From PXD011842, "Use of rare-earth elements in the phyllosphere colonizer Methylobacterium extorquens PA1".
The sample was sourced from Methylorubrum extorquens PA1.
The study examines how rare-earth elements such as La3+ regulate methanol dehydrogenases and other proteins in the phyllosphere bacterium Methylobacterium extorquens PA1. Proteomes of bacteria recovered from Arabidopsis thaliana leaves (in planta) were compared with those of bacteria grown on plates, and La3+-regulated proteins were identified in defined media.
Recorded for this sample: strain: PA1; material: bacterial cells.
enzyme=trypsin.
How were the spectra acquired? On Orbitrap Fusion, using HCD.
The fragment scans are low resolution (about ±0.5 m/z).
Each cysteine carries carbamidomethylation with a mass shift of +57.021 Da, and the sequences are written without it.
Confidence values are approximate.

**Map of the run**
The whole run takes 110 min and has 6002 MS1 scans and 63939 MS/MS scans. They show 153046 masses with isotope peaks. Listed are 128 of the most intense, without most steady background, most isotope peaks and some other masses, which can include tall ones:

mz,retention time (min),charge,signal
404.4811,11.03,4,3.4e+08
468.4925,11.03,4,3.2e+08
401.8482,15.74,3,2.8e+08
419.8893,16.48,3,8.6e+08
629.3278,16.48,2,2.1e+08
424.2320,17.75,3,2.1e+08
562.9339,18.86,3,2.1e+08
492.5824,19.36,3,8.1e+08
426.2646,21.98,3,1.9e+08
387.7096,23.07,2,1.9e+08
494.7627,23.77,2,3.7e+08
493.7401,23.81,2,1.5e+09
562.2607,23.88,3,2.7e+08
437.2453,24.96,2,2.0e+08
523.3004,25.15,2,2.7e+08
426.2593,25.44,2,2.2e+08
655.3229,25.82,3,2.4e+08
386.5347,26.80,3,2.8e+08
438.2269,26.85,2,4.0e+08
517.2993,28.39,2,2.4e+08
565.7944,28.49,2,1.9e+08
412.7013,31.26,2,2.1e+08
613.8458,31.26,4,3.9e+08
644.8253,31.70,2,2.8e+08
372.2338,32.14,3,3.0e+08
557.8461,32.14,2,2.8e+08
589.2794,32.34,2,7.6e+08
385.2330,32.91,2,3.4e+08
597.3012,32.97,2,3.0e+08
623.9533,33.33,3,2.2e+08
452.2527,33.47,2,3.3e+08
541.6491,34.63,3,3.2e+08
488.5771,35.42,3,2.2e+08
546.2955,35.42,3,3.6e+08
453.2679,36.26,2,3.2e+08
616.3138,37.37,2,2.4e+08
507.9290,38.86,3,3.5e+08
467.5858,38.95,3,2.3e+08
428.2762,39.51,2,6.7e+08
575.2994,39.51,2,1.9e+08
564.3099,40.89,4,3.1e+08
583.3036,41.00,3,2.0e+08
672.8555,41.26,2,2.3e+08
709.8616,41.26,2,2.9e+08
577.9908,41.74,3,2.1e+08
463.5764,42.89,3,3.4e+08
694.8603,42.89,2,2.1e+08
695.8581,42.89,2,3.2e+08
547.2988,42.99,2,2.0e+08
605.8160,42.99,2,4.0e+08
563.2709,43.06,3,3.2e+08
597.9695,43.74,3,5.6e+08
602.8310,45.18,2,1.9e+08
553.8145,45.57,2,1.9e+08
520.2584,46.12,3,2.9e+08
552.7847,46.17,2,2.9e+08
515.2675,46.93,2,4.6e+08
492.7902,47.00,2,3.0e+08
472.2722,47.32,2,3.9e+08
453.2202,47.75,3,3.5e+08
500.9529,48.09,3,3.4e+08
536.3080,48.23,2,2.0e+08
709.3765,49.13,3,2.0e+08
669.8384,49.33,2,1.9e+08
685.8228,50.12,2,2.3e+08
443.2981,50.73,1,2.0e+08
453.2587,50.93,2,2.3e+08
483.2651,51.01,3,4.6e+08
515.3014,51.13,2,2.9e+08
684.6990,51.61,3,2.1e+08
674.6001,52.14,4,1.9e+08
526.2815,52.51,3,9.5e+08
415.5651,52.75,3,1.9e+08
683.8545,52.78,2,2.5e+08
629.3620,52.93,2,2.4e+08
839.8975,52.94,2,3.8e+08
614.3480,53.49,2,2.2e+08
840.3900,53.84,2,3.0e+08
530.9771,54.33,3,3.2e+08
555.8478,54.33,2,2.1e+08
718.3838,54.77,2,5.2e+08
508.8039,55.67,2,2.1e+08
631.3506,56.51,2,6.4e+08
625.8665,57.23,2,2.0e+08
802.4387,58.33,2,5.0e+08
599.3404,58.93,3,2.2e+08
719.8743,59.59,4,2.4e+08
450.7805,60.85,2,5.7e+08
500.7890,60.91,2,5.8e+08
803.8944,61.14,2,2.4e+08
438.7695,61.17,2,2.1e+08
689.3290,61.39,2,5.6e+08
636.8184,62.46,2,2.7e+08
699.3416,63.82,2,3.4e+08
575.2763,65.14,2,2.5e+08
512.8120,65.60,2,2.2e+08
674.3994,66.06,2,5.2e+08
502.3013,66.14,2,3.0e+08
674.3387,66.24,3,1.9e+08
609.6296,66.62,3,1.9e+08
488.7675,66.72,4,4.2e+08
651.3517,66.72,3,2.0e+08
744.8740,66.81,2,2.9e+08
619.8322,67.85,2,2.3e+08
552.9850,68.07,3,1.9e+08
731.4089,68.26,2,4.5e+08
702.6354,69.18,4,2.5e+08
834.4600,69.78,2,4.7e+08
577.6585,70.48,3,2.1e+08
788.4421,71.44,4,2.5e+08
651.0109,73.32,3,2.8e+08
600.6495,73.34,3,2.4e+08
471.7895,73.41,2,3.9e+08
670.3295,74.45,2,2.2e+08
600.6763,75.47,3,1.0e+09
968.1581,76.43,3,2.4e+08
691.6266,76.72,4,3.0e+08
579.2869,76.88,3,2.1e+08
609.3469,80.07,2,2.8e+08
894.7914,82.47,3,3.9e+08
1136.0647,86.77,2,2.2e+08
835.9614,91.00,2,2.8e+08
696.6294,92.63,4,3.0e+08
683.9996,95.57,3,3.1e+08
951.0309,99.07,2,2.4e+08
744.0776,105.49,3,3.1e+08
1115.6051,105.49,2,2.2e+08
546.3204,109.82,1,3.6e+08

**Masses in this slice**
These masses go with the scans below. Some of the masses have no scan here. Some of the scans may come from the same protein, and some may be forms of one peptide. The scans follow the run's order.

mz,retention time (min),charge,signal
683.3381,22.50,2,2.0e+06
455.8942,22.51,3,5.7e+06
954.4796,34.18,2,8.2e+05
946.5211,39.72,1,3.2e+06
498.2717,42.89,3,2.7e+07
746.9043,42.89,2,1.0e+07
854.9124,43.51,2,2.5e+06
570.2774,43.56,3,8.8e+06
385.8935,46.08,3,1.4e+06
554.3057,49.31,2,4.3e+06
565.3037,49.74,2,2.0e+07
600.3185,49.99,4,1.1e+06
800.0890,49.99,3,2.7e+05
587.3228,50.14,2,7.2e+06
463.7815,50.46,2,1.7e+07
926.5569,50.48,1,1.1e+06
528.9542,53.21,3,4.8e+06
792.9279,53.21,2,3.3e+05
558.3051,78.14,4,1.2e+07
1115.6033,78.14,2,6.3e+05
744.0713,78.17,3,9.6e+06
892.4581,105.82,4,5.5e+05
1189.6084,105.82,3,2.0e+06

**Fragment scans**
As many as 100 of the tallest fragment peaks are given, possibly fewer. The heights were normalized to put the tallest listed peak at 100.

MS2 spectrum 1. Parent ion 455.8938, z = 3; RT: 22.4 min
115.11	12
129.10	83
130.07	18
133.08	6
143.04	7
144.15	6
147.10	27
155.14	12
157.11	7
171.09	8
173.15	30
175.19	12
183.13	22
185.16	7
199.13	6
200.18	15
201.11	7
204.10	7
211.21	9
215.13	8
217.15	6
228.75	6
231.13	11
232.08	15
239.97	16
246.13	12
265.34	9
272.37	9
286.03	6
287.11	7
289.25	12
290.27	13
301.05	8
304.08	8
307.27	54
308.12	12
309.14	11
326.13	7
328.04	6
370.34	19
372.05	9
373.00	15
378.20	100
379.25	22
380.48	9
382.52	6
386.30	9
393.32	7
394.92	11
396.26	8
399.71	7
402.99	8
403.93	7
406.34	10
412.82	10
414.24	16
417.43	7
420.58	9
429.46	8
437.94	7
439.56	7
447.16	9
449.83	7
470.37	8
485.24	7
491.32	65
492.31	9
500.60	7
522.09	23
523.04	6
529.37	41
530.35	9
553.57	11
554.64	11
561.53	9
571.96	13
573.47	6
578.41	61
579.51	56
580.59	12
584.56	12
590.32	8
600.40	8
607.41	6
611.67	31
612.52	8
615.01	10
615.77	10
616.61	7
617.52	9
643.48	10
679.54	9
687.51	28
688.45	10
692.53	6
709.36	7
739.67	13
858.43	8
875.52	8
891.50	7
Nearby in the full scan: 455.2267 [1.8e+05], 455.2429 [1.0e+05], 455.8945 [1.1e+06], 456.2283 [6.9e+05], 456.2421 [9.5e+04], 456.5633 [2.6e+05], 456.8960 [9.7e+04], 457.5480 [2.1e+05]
Top hit: AKGSLDDTSIACK, confident, 99%
What each peak is:
| m/z | ion |
|---|---|
| 129.10 | y1-H2O or b3++ |
| 147.10 | y1 |
| 183.13 | b2-NH3 |
| 200.18 | b2 |
| 307.27 | y2 |
| 378.20 | y3 |
| 379.25 | y3 isotope |
| 394.92 | b8++ |
| 491.32 | y4 |
| 492.31 | y4 isotope |
| 578.41 | y5 |
| 679.54 | y6 |
| 687.51 | b7 |
| 688.45 | b7 isotope |
| 875.52 | b9 |

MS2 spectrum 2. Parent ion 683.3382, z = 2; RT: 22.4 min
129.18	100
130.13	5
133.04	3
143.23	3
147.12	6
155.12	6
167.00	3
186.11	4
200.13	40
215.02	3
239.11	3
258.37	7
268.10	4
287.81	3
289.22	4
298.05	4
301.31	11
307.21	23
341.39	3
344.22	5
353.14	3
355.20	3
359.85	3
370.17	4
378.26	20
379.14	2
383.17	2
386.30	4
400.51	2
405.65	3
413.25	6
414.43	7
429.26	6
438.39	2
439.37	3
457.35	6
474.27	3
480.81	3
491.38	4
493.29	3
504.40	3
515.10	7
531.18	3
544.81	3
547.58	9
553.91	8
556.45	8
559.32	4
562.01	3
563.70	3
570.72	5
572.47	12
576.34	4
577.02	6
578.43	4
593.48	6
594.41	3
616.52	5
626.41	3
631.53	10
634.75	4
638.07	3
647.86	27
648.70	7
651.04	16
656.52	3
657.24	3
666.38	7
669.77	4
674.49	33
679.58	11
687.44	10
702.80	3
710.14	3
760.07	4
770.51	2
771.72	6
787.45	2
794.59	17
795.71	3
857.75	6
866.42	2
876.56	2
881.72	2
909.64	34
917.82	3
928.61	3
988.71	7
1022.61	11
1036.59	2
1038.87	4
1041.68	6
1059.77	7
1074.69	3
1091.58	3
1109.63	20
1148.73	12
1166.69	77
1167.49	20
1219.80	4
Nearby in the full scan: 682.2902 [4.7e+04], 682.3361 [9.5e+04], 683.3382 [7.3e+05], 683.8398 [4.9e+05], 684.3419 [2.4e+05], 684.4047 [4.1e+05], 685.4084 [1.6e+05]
Same neutral mass as scan 1, in a different charge state and at about the same time. Shared peaks include scan 1's b2, b7, y2, y3, y4, y5 and y6.
Top hit: AKGSLDDTSIACK, confident, 99%
What each peak is:
| m/z | ion |
|---|---|
| 129.18 | y1-H2O |
| 200.13 | b2 |
| 289.22 | y2-H2O |
| 307.21 | y2 |
| 344.22 | b4 |
| 378.26 | y3 |
| 379.14 | y3 isotope |
| 439.37 | b5-H2O |
| 457.35 | b5 |
| 491.38 | y4 |
| 572.47 | b6 |
| 578.43 | y5 |
| 647.86 | y12++ |
| 674.49 | prec-H2O++ |
| 679.58 | y6 |
| 687.44 | b7 |
| 770.51 | b8-H2O |
| 794.59 | y7 |
| 795.71 | y7 isotope |
| 909.64 | y8 |
| 988.71 | b10 |
| 1022.61 | y9 |
| 1041.68 | b11-H2O |
| 1059.77 | b11 |
| 1091.58 | y10-H2O |
| 1109.63 | y10 |
| 1148.73 | y11-H2O |
| 1166.69 | y11 |
| 1167.49 | y11 isotope |
| 1219.80 | b12 |

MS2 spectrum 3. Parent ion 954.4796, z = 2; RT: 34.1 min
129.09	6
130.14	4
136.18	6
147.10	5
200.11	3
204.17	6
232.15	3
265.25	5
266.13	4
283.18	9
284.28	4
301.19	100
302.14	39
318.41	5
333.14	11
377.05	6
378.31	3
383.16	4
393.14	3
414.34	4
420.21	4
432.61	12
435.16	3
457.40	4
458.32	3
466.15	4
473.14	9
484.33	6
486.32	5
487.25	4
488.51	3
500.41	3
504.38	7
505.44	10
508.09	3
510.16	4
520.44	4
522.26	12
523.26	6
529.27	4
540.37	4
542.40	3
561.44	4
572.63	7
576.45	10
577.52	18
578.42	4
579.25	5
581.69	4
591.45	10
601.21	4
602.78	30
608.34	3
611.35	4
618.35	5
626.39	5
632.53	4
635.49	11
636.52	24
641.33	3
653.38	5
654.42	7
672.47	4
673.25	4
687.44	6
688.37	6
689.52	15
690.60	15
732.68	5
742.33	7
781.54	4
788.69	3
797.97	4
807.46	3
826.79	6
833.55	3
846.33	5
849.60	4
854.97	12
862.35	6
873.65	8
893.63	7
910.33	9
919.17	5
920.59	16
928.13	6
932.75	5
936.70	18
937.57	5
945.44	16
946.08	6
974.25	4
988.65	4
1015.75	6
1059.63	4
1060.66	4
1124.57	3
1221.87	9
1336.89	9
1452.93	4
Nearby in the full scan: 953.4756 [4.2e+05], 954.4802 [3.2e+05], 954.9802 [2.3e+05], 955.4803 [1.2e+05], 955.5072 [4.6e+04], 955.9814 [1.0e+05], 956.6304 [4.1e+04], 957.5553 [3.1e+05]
Compared with scan 2, this peptide measures about 542.28 Da heavier. The peaks in common include scan 2's b2, b5, b7, b10 and b11. Shifted by that mass: scan 2's y2 to 849.60 (y7 here), y3 to 920.59 (y8 here), y6 to 1221.87 (y11 here), y7 to 1336.89 (y12 here).
Top hit: AKGSLDDTSIACKVETGR, confident, 99%
What each peak is:
| m/z | ion |
|---|---|
| 200.11 | b2 |
| 232.15 | y2 |
| 333.14 | y3 |
| 457.40 | b5 |
| 561.44 | y5 |
| 602.78 | y11-H2O++ |
| 672.47 | y6-NH3 |
| 687.44 | b7 |
| 689.52 | y6 |
| 849.60 | y7 |
| 854.97 | y16++ |
| 910.33 | y17-H2O++ |
| 920.59 | y8 |
| 945.44 | prec-H2O++ |
| 988.65 | b10 |
| 1059.63 | b11 |
| 1221.87 | y11 |
| 1336.89 | y12 |

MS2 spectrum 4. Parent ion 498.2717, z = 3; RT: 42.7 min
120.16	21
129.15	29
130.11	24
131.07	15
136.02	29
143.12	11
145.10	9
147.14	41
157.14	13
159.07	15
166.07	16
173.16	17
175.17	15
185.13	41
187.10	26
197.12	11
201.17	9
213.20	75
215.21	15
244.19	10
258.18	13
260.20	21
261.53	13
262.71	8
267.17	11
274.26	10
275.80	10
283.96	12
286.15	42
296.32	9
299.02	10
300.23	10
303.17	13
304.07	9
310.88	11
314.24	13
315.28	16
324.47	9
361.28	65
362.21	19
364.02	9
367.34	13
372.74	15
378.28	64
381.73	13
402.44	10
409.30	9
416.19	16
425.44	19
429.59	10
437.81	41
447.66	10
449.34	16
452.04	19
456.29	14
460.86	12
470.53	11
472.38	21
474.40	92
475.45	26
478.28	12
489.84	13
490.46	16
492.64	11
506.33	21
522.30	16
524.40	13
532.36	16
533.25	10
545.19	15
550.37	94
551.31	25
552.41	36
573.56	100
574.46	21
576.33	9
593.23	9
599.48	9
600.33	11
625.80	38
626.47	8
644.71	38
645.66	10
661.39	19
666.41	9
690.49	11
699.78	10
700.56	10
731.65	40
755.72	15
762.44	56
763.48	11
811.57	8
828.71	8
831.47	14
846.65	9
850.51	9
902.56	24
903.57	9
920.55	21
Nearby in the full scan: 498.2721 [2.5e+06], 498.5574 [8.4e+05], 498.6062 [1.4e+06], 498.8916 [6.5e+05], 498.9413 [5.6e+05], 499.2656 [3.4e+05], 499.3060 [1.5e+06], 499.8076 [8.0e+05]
Top hit: YRETPDSAVITLK, confident, 99%
What each peak is:
| m/z | ion |
|---|---|
| 147.14 | y1 |
| 260.20 | y2 |
| 324.47 | b5++ |
| 361.28 | y3 |
| 362.21 | y3 isotope |
| 381.73 | b6++ |
| 425.44 | b7++ |
| 449.34 | b3 |
| 460.86 | b8++ |
| 472.38 | y9++ |
| 474.40 | y4 |
| 475.45 | y4 isotope |
| 532.36 | b4-H2O |
| 550.37 | b4 |
| 551.31 | b4 isotope |
| 573.56 | y5 |
| 574.46 | y5 isotope |
| 644.71 | y6 |
| 645.66 | y6 isotope |
| 731.65 | y7 |
| 762.44 | b6 |
| 763.48 | b6 isotope |
| 846.65 | y8 |
| 920.55 | b8 |

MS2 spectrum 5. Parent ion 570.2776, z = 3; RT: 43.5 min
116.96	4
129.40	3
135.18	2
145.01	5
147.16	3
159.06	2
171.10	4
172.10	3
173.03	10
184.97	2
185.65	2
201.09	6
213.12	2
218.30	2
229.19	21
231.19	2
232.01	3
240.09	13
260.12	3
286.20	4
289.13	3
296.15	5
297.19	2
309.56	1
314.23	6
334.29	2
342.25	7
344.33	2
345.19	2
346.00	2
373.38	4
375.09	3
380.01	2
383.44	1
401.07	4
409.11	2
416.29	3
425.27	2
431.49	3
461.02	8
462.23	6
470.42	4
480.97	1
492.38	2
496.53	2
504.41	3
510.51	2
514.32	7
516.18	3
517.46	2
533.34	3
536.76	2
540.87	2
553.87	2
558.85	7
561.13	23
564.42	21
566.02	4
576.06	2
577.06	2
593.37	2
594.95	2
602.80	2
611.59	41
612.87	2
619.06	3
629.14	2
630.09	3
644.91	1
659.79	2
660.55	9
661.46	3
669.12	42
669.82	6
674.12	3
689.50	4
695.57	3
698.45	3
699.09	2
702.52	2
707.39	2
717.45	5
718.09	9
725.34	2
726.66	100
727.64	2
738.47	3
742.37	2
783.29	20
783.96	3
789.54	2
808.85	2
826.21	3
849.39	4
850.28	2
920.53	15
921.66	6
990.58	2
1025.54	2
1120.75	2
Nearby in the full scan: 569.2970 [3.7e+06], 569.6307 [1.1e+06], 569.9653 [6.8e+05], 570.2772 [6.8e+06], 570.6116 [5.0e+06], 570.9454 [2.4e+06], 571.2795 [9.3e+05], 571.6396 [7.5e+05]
Against scan 3, this peptide measures about 199.13 Da lighter. Recurring here: that scan's y6, y7 and y8.
Top hit: GSLDDTSIACKVETGR, confident, 99%
What each peak is:
| m/z | ion |
|---|---|
| 145.01 | b2 |
| 240.09 | b3-H2O |
| 517.46 | y9++ |
| 561.13 | y5 or y10++ |
| 564.42 | prec-H2O+++ |
| 611.59 | y11++ |
| 669.12 | y12++ |
| 689.50 | y6 |
| 726.66 | y13++ |
| 783.29 | y14++ |
| 849.39 | y7 |
| 850.28 | y7 isotope |
| 920.53 | y8 |
| 921.66 | y8 isotope |

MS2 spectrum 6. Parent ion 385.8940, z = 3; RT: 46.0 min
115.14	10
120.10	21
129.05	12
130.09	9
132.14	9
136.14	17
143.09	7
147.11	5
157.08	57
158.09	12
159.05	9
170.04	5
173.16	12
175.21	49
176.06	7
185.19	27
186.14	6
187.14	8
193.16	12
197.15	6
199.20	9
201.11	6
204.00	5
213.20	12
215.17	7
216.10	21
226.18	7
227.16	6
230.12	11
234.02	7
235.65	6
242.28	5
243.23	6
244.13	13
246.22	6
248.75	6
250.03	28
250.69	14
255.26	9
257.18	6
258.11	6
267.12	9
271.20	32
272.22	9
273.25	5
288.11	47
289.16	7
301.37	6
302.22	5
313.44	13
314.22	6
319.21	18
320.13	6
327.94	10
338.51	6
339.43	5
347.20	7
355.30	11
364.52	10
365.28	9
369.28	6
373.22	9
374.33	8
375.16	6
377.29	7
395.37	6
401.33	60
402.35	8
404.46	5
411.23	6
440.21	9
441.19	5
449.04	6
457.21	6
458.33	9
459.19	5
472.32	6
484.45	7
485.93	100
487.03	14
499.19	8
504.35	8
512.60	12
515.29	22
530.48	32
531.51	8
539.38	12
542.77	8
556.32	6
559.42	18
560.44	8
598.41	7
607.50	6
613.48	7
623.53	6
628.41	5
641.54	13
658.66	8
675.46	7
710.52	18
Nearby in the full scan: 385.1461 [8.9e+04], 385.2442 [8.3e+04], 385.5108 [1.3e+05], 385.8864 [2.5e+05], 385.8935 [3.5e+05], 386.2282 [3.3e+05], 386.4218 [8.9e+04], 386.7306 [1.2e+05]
Top hit: MRLPQEIIR, probable, 95%
What each peak is:
| m/z | ion |
|---|---|
| 157.08 | y1-H2O |
| 175.21 | y1 |
| 250.03 | b4++ |
| 271.20 | b2-NH3 or y2-NH3 |
| 288.11 | y2 or b2 |
| 373.22 | a3 |
| 401.33 | y3 or b3 |
| 530.48 | y4 |
| 531.51 | y4 isotope |

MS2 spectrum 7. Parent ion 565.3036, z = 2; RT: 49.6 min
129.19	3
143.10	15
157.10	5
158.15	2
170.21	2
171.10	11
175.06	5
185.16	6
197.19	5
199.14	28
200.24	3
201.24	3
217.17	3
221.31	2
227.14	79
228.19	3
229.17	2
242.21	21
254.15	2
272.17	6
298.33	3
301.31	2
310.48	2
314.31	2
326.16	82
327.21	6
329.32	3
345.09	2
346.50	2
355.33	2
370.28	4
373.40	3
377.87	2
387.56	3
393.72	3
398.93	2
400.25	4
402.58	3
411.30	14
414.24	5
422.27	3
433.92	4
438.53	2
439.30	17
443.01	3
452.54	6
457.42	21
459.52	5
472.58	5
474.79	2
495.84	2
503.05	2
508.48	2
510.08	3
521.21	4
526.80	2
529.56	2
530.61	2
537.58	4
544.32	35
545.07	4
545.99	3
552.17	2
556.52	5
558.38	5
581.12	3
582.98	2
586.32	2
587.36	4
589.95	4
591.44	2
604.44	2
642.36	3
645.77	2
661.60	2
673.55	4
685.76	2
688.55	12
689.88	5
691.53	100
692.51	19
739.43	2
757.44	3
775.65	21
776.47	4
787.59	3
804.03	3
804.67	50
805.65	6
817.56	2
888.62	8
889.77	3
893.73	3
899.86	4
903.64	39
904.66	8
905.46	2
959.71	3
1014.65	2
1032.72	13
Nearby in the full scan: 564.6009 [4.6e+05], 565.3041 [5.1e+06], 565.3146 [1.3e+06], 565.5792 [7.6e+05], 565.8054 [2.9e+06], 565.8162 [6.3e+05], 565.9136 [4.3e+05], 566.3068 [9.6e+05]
Top hit: PEVIFSGPAGR, confident, 99%
What each peak is:
| m/z | ion |
|---|---|
| 199.14 | a2 |
| 227.14 | b2 |
| 298.33 | a3 |
| 326.16 | b3 |
| 400.25 | y4 |
| 411.30 | a4 |
| 439.30 | b4 |
| 457.42 | y5 |
| 544.32 | y6 |
| 586.32 | b5 |
| 691.53 | y7 |
| 692.51 | y7 isotope |
| 804.67 | y8 |
| 805.65 | y8 isotope |
| 903.64 | y9 |
| 904.66 | y9 isotope |
| 1032.72 | y10 |

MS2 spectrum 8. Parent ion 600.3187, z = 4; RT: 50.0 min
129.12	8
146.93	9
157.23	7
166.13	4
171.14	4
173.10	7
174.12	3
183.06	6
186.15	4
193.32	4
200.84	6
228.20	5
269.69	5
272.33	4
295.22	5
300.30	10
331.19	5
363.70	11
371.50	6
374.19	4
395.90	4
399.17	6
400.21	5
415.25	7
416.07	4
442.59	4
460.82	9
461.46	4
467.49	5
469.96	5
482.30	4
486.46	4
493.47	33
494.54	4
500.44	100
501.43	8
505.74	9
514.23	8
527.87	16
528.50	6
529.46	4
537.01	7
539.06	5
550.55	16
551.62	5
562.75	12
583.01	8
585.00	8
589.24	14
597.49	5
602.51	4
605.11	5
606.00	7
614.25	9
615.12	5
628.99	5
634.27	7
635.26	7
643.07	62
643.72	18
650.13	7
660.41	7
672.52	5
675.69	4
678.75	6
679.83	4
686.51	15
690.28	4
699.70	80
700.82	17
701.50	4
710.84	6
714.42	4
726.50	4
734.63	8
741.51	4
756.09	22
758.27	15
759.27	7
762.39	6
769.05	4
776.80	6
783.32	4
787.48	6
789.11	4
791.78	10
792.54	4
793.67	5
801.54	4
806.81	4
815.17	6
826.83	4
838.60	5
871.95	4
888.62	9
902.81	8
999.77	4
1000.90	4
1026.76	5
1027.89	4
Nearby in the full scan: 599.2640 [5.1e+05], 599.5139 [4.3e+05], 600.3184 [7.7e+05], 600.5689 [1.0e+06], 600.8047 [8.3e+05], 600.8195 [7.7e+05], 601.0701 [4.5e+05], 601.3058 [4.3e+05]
Top hit: KVTAEAGCAIIGQTAELAPADRR, confident, 99%
What each peak is:
| m/z | ion |
|---|---|
| 228.20 | b2 |
| 331.19 | y2 |
| 550.55 | y10++ |
| 614.25 | y5 |
| 643.07 | y12++ |
| 699.70 | y13++ |
| 756.09 | y14++ |
| 791.78 | y15++ or b16-H2O++ |
| 888.62 | b9 |

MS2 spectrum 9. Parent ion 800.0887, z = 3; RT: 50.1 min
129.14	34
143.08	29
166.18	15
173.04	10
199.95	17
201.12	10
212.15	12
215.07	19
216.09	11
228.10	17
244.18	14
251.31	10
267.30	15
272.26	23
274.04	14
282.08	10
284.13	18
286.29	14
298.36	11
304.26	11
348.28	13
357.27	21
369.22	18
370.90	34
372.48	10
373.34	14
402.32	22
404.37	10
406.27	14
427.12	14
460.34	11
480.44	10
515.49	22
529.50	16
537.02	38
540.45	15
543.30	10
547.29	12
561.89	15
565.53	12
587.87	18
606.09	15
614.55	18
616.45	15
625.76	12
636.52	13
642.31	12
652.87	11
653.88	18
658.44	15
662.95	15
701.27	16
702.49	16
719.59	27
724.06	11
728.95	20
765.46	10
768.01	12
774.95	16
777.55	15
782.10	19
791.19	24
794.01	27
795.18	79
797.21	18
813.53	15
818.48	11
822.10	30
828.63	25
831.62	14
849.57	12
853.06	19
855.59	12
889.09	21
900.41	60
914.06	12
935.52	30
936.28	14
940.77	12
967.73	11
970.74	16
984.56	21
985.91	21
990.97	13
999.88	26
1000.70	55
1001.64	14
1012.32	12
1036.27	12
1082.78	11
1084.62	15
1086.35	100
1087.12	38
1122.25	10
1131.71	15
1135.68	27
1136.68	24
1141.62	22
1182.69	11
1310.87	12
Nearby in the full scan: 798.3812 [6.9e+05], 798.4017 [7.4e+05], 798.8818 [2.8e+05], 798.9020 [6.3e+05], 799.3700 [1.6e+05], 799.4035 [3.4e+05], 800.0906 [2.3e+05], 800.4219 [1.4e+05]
Top hit: KVTAEAGCAIIGQTAELAPADRR, probable, 90%
What each peak is:
| m/z | ion |
|---|---|
| 228.10 | b2 |
| 614.55 | y11++ or y5 |
| 900.41 | y17++ |
| 935.52 | y18++ |
| 1086.35 | y21++ |
| 1135.68 | y22++ |

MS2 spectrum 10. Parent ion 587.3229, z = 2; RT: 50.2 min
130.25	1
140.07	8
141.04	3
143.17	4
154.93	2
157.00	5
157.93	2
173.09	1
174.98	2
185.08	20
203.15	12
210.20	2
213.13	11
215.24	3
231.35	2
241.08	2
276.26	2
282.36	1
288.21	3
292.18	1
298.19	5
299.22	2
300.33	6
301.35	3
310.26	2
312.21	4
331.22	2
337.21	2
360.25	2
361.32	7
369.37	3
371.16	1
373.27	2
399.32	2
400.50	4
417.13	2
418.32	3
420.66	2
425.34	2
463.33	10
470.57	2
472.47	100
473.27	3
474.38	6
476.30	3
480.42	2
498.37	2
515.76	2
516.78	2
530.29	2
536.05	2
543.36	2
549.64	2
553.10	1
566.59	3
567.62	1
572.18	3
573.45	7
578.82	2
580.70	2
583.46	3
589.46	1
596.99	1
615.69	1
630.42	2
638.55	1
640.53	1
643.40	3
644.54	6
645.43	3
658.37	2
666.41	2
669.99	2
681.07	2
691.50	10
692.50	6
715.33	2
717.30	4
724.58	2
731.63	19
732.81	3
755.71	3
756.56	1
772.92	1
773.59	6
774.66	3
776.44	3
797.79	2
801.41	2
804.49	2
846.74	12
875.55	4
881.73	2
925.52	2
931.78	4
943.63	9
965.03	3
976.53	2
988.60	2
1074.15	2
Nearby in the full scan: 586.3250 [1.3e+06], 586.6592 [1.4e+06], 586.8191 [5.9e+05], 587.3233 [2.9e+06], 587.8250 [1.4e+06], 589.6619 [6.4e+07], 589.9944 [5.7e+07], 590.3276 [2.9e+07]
Against scan 4, the neutral mass is about 319.16 Da lighter. Shared peaks include that scan's y3, y4, y5, y6, y7, y8 and y9++.
Top hit: ETPDSAVITLK, probable, 95%
What each peak is:
| m/z | ion |
|---|---|
| 203.15 | a2 |
| 213.13 | b2-H2O |
| 300.33 | a3 |
| 310.26 | b3-H2O |
| 361.32 | y3 |
| 425.34 | b4-H2O |
| 463.33 | y9-H2O++ |
| 472.47 | y9++ |
| 474.38 | y4 |
| 573.45 | y5 |
| 644.54 | y6 |
| 645.43 | y6 isotope |
| 731.63 | y7 |
| 732.81 | y7 isotope |
| 846.74 | y8 |
| 943.63 | y9 |

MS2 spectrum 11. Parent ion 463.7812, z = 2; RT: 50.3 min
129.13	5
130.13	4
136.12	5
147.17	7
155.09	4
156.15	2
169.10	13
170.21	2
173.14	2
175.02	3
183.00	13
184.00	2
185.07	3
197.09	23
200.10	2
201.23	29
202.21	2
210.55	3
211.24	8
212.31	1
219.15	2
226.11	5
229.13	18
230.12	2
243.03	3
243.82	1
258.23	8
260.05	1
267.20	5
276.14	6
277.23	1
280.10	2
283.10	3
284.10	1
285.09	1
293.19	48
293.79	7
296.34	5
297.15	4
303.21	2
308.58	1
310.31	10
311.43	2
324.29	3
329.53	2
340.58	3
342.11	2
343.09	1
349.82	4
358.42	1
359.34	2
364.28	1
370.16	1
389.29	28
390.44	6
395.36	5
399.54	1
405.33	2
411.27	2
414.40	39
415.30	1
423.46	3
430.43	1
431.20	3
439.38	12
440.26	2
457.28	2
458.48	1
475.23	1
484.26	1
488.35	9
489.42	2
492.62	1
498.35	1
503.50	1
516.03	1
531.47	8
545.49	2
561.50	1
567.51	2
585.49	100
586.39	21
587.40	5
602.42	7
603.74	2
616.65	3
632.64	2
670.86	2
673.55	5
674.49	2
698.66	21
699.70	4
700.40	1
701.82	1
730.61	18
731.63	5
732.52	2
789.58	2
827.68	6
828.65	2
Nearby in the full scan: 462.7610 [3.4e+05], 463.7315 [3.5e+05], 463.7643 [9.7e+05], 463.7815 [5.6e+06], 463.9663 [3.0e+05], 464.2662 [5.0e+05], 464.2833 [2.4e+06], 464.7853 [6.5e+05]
Top hit: EVIPVIEK, confident, 99%
What each peak is:
| m/z | ion |
|---|---|
| 129.13 | y1-H2O |
| 147.17 | y1 |
| 201.23 | a2 |
| 211.24 | b2-H2O |
| 229.13 | b2 |
| 258.23 | y2-H2O |
| 276.14 | y2 |
| 293.19 | y5++ |
| 324.29 | b3-H2O |
| 389.29 | y3 |
| 390.44 | y3 isotope |
| 411.27 | a4 |
| 439.38 | b4 |
| 440.26 | b4 isotope |
| 488.35 | y4 |
| 489.42 | y4 isotope |
| 585.49 | y5 |
| 586.39 | y5 isotope |
| 698.66 | y6 |
| 699.70 | y6 isotope |

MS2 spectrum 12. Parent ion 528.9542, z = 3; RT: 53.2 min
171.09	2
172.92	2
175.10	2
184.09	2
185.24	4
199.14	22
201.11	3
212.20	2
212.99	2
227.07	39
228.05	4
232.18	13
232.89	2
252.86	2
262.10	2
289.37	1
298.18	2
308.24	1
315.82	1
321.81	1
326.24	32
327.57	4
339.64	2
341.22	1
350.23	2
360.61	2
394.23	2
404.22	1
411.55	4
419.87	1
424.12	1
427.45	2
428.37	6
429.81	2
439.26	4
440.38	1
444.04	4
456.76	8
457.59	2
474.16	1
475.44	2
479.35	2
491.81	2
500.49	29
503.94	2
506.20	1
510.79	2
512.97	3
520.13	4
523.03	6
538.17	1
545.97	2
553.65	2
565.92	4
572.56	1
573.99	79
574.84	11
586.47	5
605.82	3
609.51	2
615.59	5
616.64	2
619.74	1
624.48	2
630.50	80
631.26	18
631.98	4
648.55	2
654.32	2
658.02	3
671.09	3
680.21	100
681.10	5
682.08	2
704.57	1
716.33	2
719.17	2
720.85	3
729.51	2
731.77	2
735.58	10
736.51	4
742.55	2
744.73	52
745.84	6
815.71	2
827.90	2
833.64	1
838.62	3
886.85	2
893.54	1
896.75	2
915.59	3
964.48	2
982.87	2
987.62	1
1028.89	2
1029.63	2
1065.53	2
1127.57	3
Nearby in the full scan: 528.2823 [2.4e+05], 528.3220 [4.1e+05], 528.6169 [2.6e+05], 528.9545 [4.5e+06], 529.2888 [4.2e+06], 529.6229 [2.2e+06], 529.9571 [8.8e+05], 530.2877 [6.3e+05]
Relative to scan 7, this peptide measures about 455.25 Da heavier. Shared peaks include scan 7's b2, b3, b4 and b5.
Top hit: PEVIFSGPAGRLEGR, confident, 99%
What each peak is:
| m/z | ion |
|---|---|
| 175.10 | y1 |
| 199.14 | a2 |
| 227.07 | b2 |
| 232.18 | y2 |
| 326.24 | b3 |
| 428.37 | y8++ |
| 439.26 | b4 |
| 440.38 | b4 isotope |
| 456.76 | y9++ |
| 500.49 | y10++ |
| 573.99 | y11++ |
| 586.47 | b5 |
| 630.50 | y5 or y12++ |
| 680.21 | y13++ |
| 735.58 | y14-H2O++ |
| 744.73 | y14++ |

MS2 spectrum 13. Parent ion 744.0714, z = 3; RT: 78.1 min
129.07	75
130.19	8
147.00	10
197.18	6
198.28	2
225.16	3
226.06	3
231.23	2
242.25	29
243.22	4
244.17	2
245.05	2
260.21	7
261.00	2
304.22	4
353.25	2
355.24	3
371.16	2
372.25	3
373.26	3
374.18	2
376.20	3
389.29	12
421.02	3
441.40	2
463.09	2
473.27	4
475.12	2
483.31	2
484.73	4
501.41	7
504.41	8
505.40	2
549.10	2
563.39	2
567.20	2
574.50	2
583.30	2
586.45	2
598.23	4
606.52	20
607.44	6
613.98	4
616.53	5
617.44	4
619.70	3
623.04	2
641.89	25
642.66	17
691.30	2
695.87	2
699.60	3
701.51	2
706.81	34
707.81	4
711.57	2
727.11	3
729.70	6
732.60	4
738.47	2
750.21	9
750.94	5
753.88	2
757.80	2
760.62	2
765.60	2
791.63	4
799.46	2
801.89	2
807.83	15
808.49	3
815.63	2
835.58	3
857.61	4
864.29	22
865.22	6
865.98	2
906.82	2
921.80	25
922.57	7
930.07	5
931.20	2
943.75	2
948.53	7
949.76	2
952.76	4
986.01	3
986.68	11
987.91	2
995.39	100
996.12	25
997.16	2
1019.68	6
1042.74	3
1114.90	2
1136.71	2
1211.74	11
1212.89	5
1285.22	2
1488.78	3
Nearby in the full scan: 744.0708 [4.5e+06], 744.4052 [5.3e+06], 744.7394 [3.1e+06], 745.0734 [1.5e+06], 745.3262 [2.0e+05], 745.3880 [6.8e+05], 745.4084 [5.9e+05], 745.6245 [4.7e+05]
Top hit: LKFDLDTDAPQEKLDQLLK, confident, 99%
What each peak is:
| m/z | ion |
|---|---|
| 129.07 | y1-H2O |
| 147.00 | y1 |
| 242.25 | b2 |
| 260.21 | y2 |
| 373.26 | y3 |
| 389.29 | b3 |
| 501.41 | y4 |
| 504.41 | b4 |
| 505.40 | b4 isotope |
| 606.52 | y10++ |
| 616.53 | y5 |
| 623.04 | b11++ |
| 641.89 | y11++ |
| 699.60 | y12++ |
| 706.81 | y18+++ |
| 732.60 | b6 |
| 750.21 | y13++ |
| 807.83 | y14++ or b14++ |
| 857.61 | y7 |
| 864.29 | y15++ |
| 921.80 | y16++ |
| 948.53 | b8 |
| 986.68 | y8 |
| 995.39 | y17++ |
| 1019.68 | b9 |
| 1042.74 | b18++ |
| 1211.74 | y10 |
| 1212.89 | y10 isotope |

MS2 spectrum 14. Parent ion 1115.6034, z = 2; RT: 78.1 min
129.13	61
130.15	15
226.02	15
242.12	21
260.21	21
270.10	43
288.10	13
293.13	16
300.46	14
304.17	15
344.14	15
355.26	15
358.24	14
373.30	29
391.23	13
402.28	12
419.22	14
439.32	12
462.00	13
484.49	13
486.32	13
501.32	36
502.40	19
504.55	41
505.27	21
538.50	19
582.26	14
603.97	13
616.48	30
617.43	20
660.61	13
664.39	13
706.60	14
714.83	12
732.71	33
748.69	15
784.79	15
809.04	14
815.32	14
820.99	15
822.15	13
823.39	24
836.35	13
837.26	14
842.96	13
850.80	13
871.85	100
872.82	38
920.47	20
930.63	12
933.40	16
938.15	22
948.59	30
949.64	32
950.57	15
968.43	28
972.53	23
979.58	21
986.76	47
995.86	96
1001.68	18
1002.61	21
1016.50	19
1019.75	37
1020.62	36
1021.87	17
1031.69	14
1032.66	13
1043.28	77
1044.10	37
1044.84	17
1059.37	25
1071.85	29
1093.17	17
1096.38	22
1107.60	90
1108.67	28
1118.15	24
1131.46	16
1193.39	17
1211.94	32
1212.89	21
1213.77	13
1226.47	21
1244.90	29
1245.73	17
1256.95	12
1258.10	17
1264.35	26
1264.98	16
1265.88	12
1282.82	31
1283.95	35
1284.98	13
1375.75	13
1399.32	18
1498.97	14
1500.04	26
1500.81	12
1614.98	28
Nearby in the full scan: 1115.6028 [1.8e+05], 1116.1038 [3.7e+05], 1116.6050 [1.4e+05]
The same neutral mass as scan 13, in a different charge state and at about the same time. Recurring here: that scan's b8, b9, y2, y3, y4, y5, y8 and y10.
Top hit: LKFDLDTDAPQEKLDQLLK, confident, 99%
What each peak is:
| m/z | ion |
|---|---|
| 129.13 | y1-H2O |
| 260.21 | y2 |
| 373.30 | y3 |
| 484.49 | y4-NH3 |
| 486.32 | b4-H2O |
| 501.32 | y4 |
| 504.55 | b4 |
| 616.48 | y5 |
| 732.71 | b6 |
| 930.63 | b8-H2O |
| 948.59 | b8 |
| 986.76 | y8 |
| 1001.68 | b9-H2O |
| 1002.61 | b9-NH3 |
| 1019.75 | b9 |
| 1059.37 | y18++ |
| 1211.94 | y10 |
| 1212.89 | y10 isotope |
| 1244.90 | b11 |
| 1245.73 | b11 isotope |
| 1282.82 | y11 |
| 1498.97 | y13 |
| 1614.98 | b14 |

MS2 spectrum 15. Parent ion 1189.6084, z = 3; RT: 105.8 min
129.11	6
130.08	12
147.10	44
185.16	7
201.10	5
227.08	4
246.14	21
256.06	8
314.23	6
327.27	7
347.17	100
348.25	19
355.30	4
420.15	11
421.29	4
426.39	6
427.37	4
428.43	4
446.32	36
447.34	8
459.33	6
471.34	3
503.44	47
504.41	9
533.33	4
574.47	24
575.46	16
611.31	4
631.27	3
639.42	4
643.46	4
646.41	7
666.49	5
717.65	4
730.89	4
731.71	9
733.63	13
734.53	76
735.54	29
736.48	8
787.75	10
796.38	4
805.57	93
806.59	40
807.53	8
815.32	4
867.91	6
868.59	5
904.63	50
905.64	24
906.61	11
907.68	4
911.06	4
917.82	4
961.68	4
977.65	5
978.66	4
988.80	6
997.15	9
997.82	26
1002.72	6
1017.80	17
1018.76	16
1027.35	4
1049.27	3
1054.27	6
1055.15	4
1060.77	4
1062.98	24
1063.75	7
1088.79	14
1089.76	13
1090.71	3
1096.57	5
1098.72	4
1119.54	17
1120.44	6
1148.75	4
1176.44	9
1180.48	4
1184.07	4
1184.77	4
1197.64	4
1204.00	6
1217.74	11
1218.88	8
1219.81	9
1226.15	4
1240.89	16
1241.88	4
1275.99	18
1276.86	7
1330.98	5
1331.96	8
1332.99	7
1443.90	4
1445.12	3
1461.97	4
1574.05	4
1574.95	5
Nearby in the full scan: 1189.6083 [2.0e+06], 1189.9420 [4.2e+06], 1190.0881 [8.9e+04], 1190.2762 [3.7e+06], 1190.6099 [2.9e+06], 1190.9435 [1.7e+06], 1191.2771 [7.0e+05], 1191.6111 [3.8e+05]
Top hit: ALAVAGLHPATGGSGAELCSGDMLLEALVACAGVTVK, confident, 99%
What each peak is:
| m/z | ion |
|---|---|
| 130.08 | y1-NH3 |
| 147.10 | y1 |
| 185.16 | b2 |
| 246.14 | y2 |
| 256.06 | b3 |
| 347.17 | y3 |
| 355.30 | b4 |
| 426.39 | b5 |
| 446.32 | y4 |
| 447.34 | y4 isotope |
| 503.44 | y5 |
| 504.41 | y5 isotope |
| 574.47 | y6 |
| 733.63 | b8 |
| 734.53 | y7 |
| 735.54 | y7 isotope |
| 787.75 | b18++ |
| 805.57 | y8 |
| 806.59 | y8 isotope |
| 904.63 | y9 |
| 905.64 | y9 isotope |
| 911.06 | b20++ |
| 917.82 | y18++ |
| 997.15 | b22++ |
| 997.82 | y19++ |
| 1002.72 | b11 |
| 1017.80 | y10 |
| 1062.98 | b23++ |
| 1088.79 | y11 |
| 1217.74 | y12 |
| 1218.88 | y12 isotope |
| 1226.15 | y24++ |
| 1275.99 | b27++ |
| 1330.98 | y13 |
| 1331.96 | b16 |
| 1332.99 | b16 isotope |
| 1443.90 | y14 |
| 1574.05 | b18 |
| 1574.95 | y15 |

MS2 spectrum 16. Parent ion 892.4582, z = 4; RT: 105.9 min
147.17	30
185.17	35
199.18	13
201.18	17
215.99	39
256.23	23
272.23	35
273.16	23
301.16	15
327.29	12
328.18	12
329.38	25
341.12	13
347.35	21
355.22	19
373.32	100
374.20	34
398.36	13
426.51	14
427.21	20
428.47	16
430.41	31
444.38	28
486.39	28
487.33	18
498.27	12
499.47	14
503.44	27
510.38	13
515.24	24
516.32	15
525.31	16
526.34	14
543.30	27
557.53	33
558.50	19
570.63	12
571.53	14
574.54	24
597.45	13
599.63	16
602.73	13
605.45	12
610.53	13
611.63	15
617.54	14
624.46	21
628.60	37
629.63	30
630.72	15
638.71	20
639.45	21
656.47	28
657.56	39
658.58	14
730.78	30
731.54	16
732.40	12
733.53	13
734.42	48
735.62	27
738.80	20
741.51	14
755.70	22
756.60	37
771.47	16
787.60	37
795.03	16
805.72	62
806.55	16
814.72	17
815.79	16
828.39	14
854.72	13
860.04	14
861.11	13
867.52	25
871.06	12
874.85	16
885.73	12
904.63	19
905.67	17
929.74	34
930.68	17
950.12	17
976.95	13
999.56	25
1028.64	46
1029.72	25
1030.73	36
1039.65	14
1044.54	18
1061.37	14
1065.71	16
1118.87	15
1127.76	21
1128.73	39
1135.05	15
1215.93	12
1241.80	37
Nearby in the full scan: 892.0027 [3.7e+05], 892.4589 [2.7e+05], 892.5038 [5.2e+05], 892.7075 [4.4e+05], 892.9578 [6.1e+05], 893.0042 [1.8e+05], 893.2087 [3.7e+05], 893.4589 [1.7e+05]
Same neutral mass as scan 15, at another charge and at about the same time. The peaks in common include scan 15's b18++, y1, y3, y5, y6, y7, y8 and y9.
Top hit: ALAVAGLHPATGGSGAELCSGDMLLEALVACAGVTVK, confident, 99%
What each peak is:
| m/z | ion |
|---|---|
| 147.17 | y1 |
| 185.17 | b2 |
| 256.23 | b3 |
| 347.35 | y3 |
| 355.22 | b4 |
| 503.44 | y5 |
| 574.54 | y6 |
| 733.53 | b8 |
| 734.42 | y7 |
| 735.62 | y7 isotope |
| 787.60 | b18++ |
| 805.72 | y8 |
| 806.55 | y8 isotope |
| 867.52 | b19++ |
| 904.63 | y9 |
| 999.56 | y10-H2O |

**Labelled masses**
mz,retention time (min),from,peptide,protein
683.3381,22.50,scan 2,AKGSLDDTSIACK,OsmC family protein (A0A1S1NZ19)
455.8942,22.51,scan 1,AKGSLDDTSIACK,OsmC family protein (A0A1S1NZ19)
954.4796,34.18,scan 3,AKGSLDDTSIACKVETGR,OsmC family protein (A0A1S1NZ19)
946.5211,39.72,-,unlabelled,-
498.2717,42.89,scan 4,YRETPDSAVITLK,OsmC family protein (A0A1S1NZ19)
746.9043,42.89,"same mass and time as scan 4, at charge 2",YRETPDSAVITLK,OsmC family protein (A0A1S1NZ19)
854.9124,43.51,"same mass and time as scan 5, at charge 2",GSLDDTSIACKVETGR,OsmC family protein (A0A1S1NZ19)
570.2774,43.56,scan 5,GSLDDTSIACKVETGR,OsmC family protein (A0A1S1NZ19)
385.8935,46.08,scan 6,MRLPQEIIR,deoA
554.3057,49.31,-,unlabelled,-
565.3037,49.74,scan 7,PEVIFSGPAGR,Alpha/beta hydrolase (A0A1S1NVF0)
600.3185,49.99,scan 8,KVTAEAGCAIIGQTAELAPADRR,deoA
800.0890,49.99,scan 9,KVTAEAGCAIIGQTAELAPADRR,deoA
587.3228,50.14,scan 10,ETPDSAVITLK,OsmC family protein (A0A1S1NZ19)
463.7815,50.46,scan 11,EVIPVIEK,Alpha/beta hydrolase (A0A1S1NVF0)
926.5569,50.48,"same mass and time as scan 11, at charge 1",EVIPVIEK,Alpha/beta hydrolase (A0A1S1NVF0)
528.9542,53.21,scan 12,PEVIFSGPAGRLEGR,Alpha/beta hydrolase (A0A1S1NVF0)
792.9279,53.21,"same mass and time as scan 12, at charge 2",PEVIFSGPAGRLEGR,Alpha/beta hydrolase (A0A1S1NVF0)
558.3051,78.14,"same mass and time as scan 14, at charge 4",LKFDLDTDAPQEKLDQLLK,OsmC family protein (A0A1S1NZ19)
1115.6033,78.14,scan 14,LKFDLDTDAPQEKLDQLLK,OsmC family protein (A0A1S1NZ19)
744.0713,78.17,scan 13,LKFDLDTDAPQEKLDQLLK,OsmC family protein (A0A1S1NZ19)
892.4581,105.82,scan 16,ALAVAGLHPATGGSGAELCSGDMLLEALVACAGVTVK,OsmC family protein (A0A1S1NZ19)
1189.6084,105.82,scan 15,ALAVAGLHPATGGSGAELCSGDMLLEALVACAGVTVK,OsmC family protein (A0A1S1NZ19)

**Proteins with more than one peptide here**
- Scans 1, 2, 3, 4, 5, 10, 13, 14, 15 and 16: 7 peptides of OsmC family protein (BK022_15310, A0A1S1NZ19, Methylorubrum extorquens). These scans cover residues 17-84 and 126-144 of its 169 residues.
- Scans 6, 8 and 9: 2 peptides of Thymidine phosphorylase (deoA, A0AAX3W9F8, Methylorubrum extorquens). These scans cover residues 1-9 and 141-163 of its 436 residues.
- Scans 7, 11 and 12: 3 peptides of Alpha/beta hydrolase (BK022_24635, A0A1S1NVF0, Methylorubrum extorquens). These scans cover residues 2-16 and 164-171 of its 218 residues.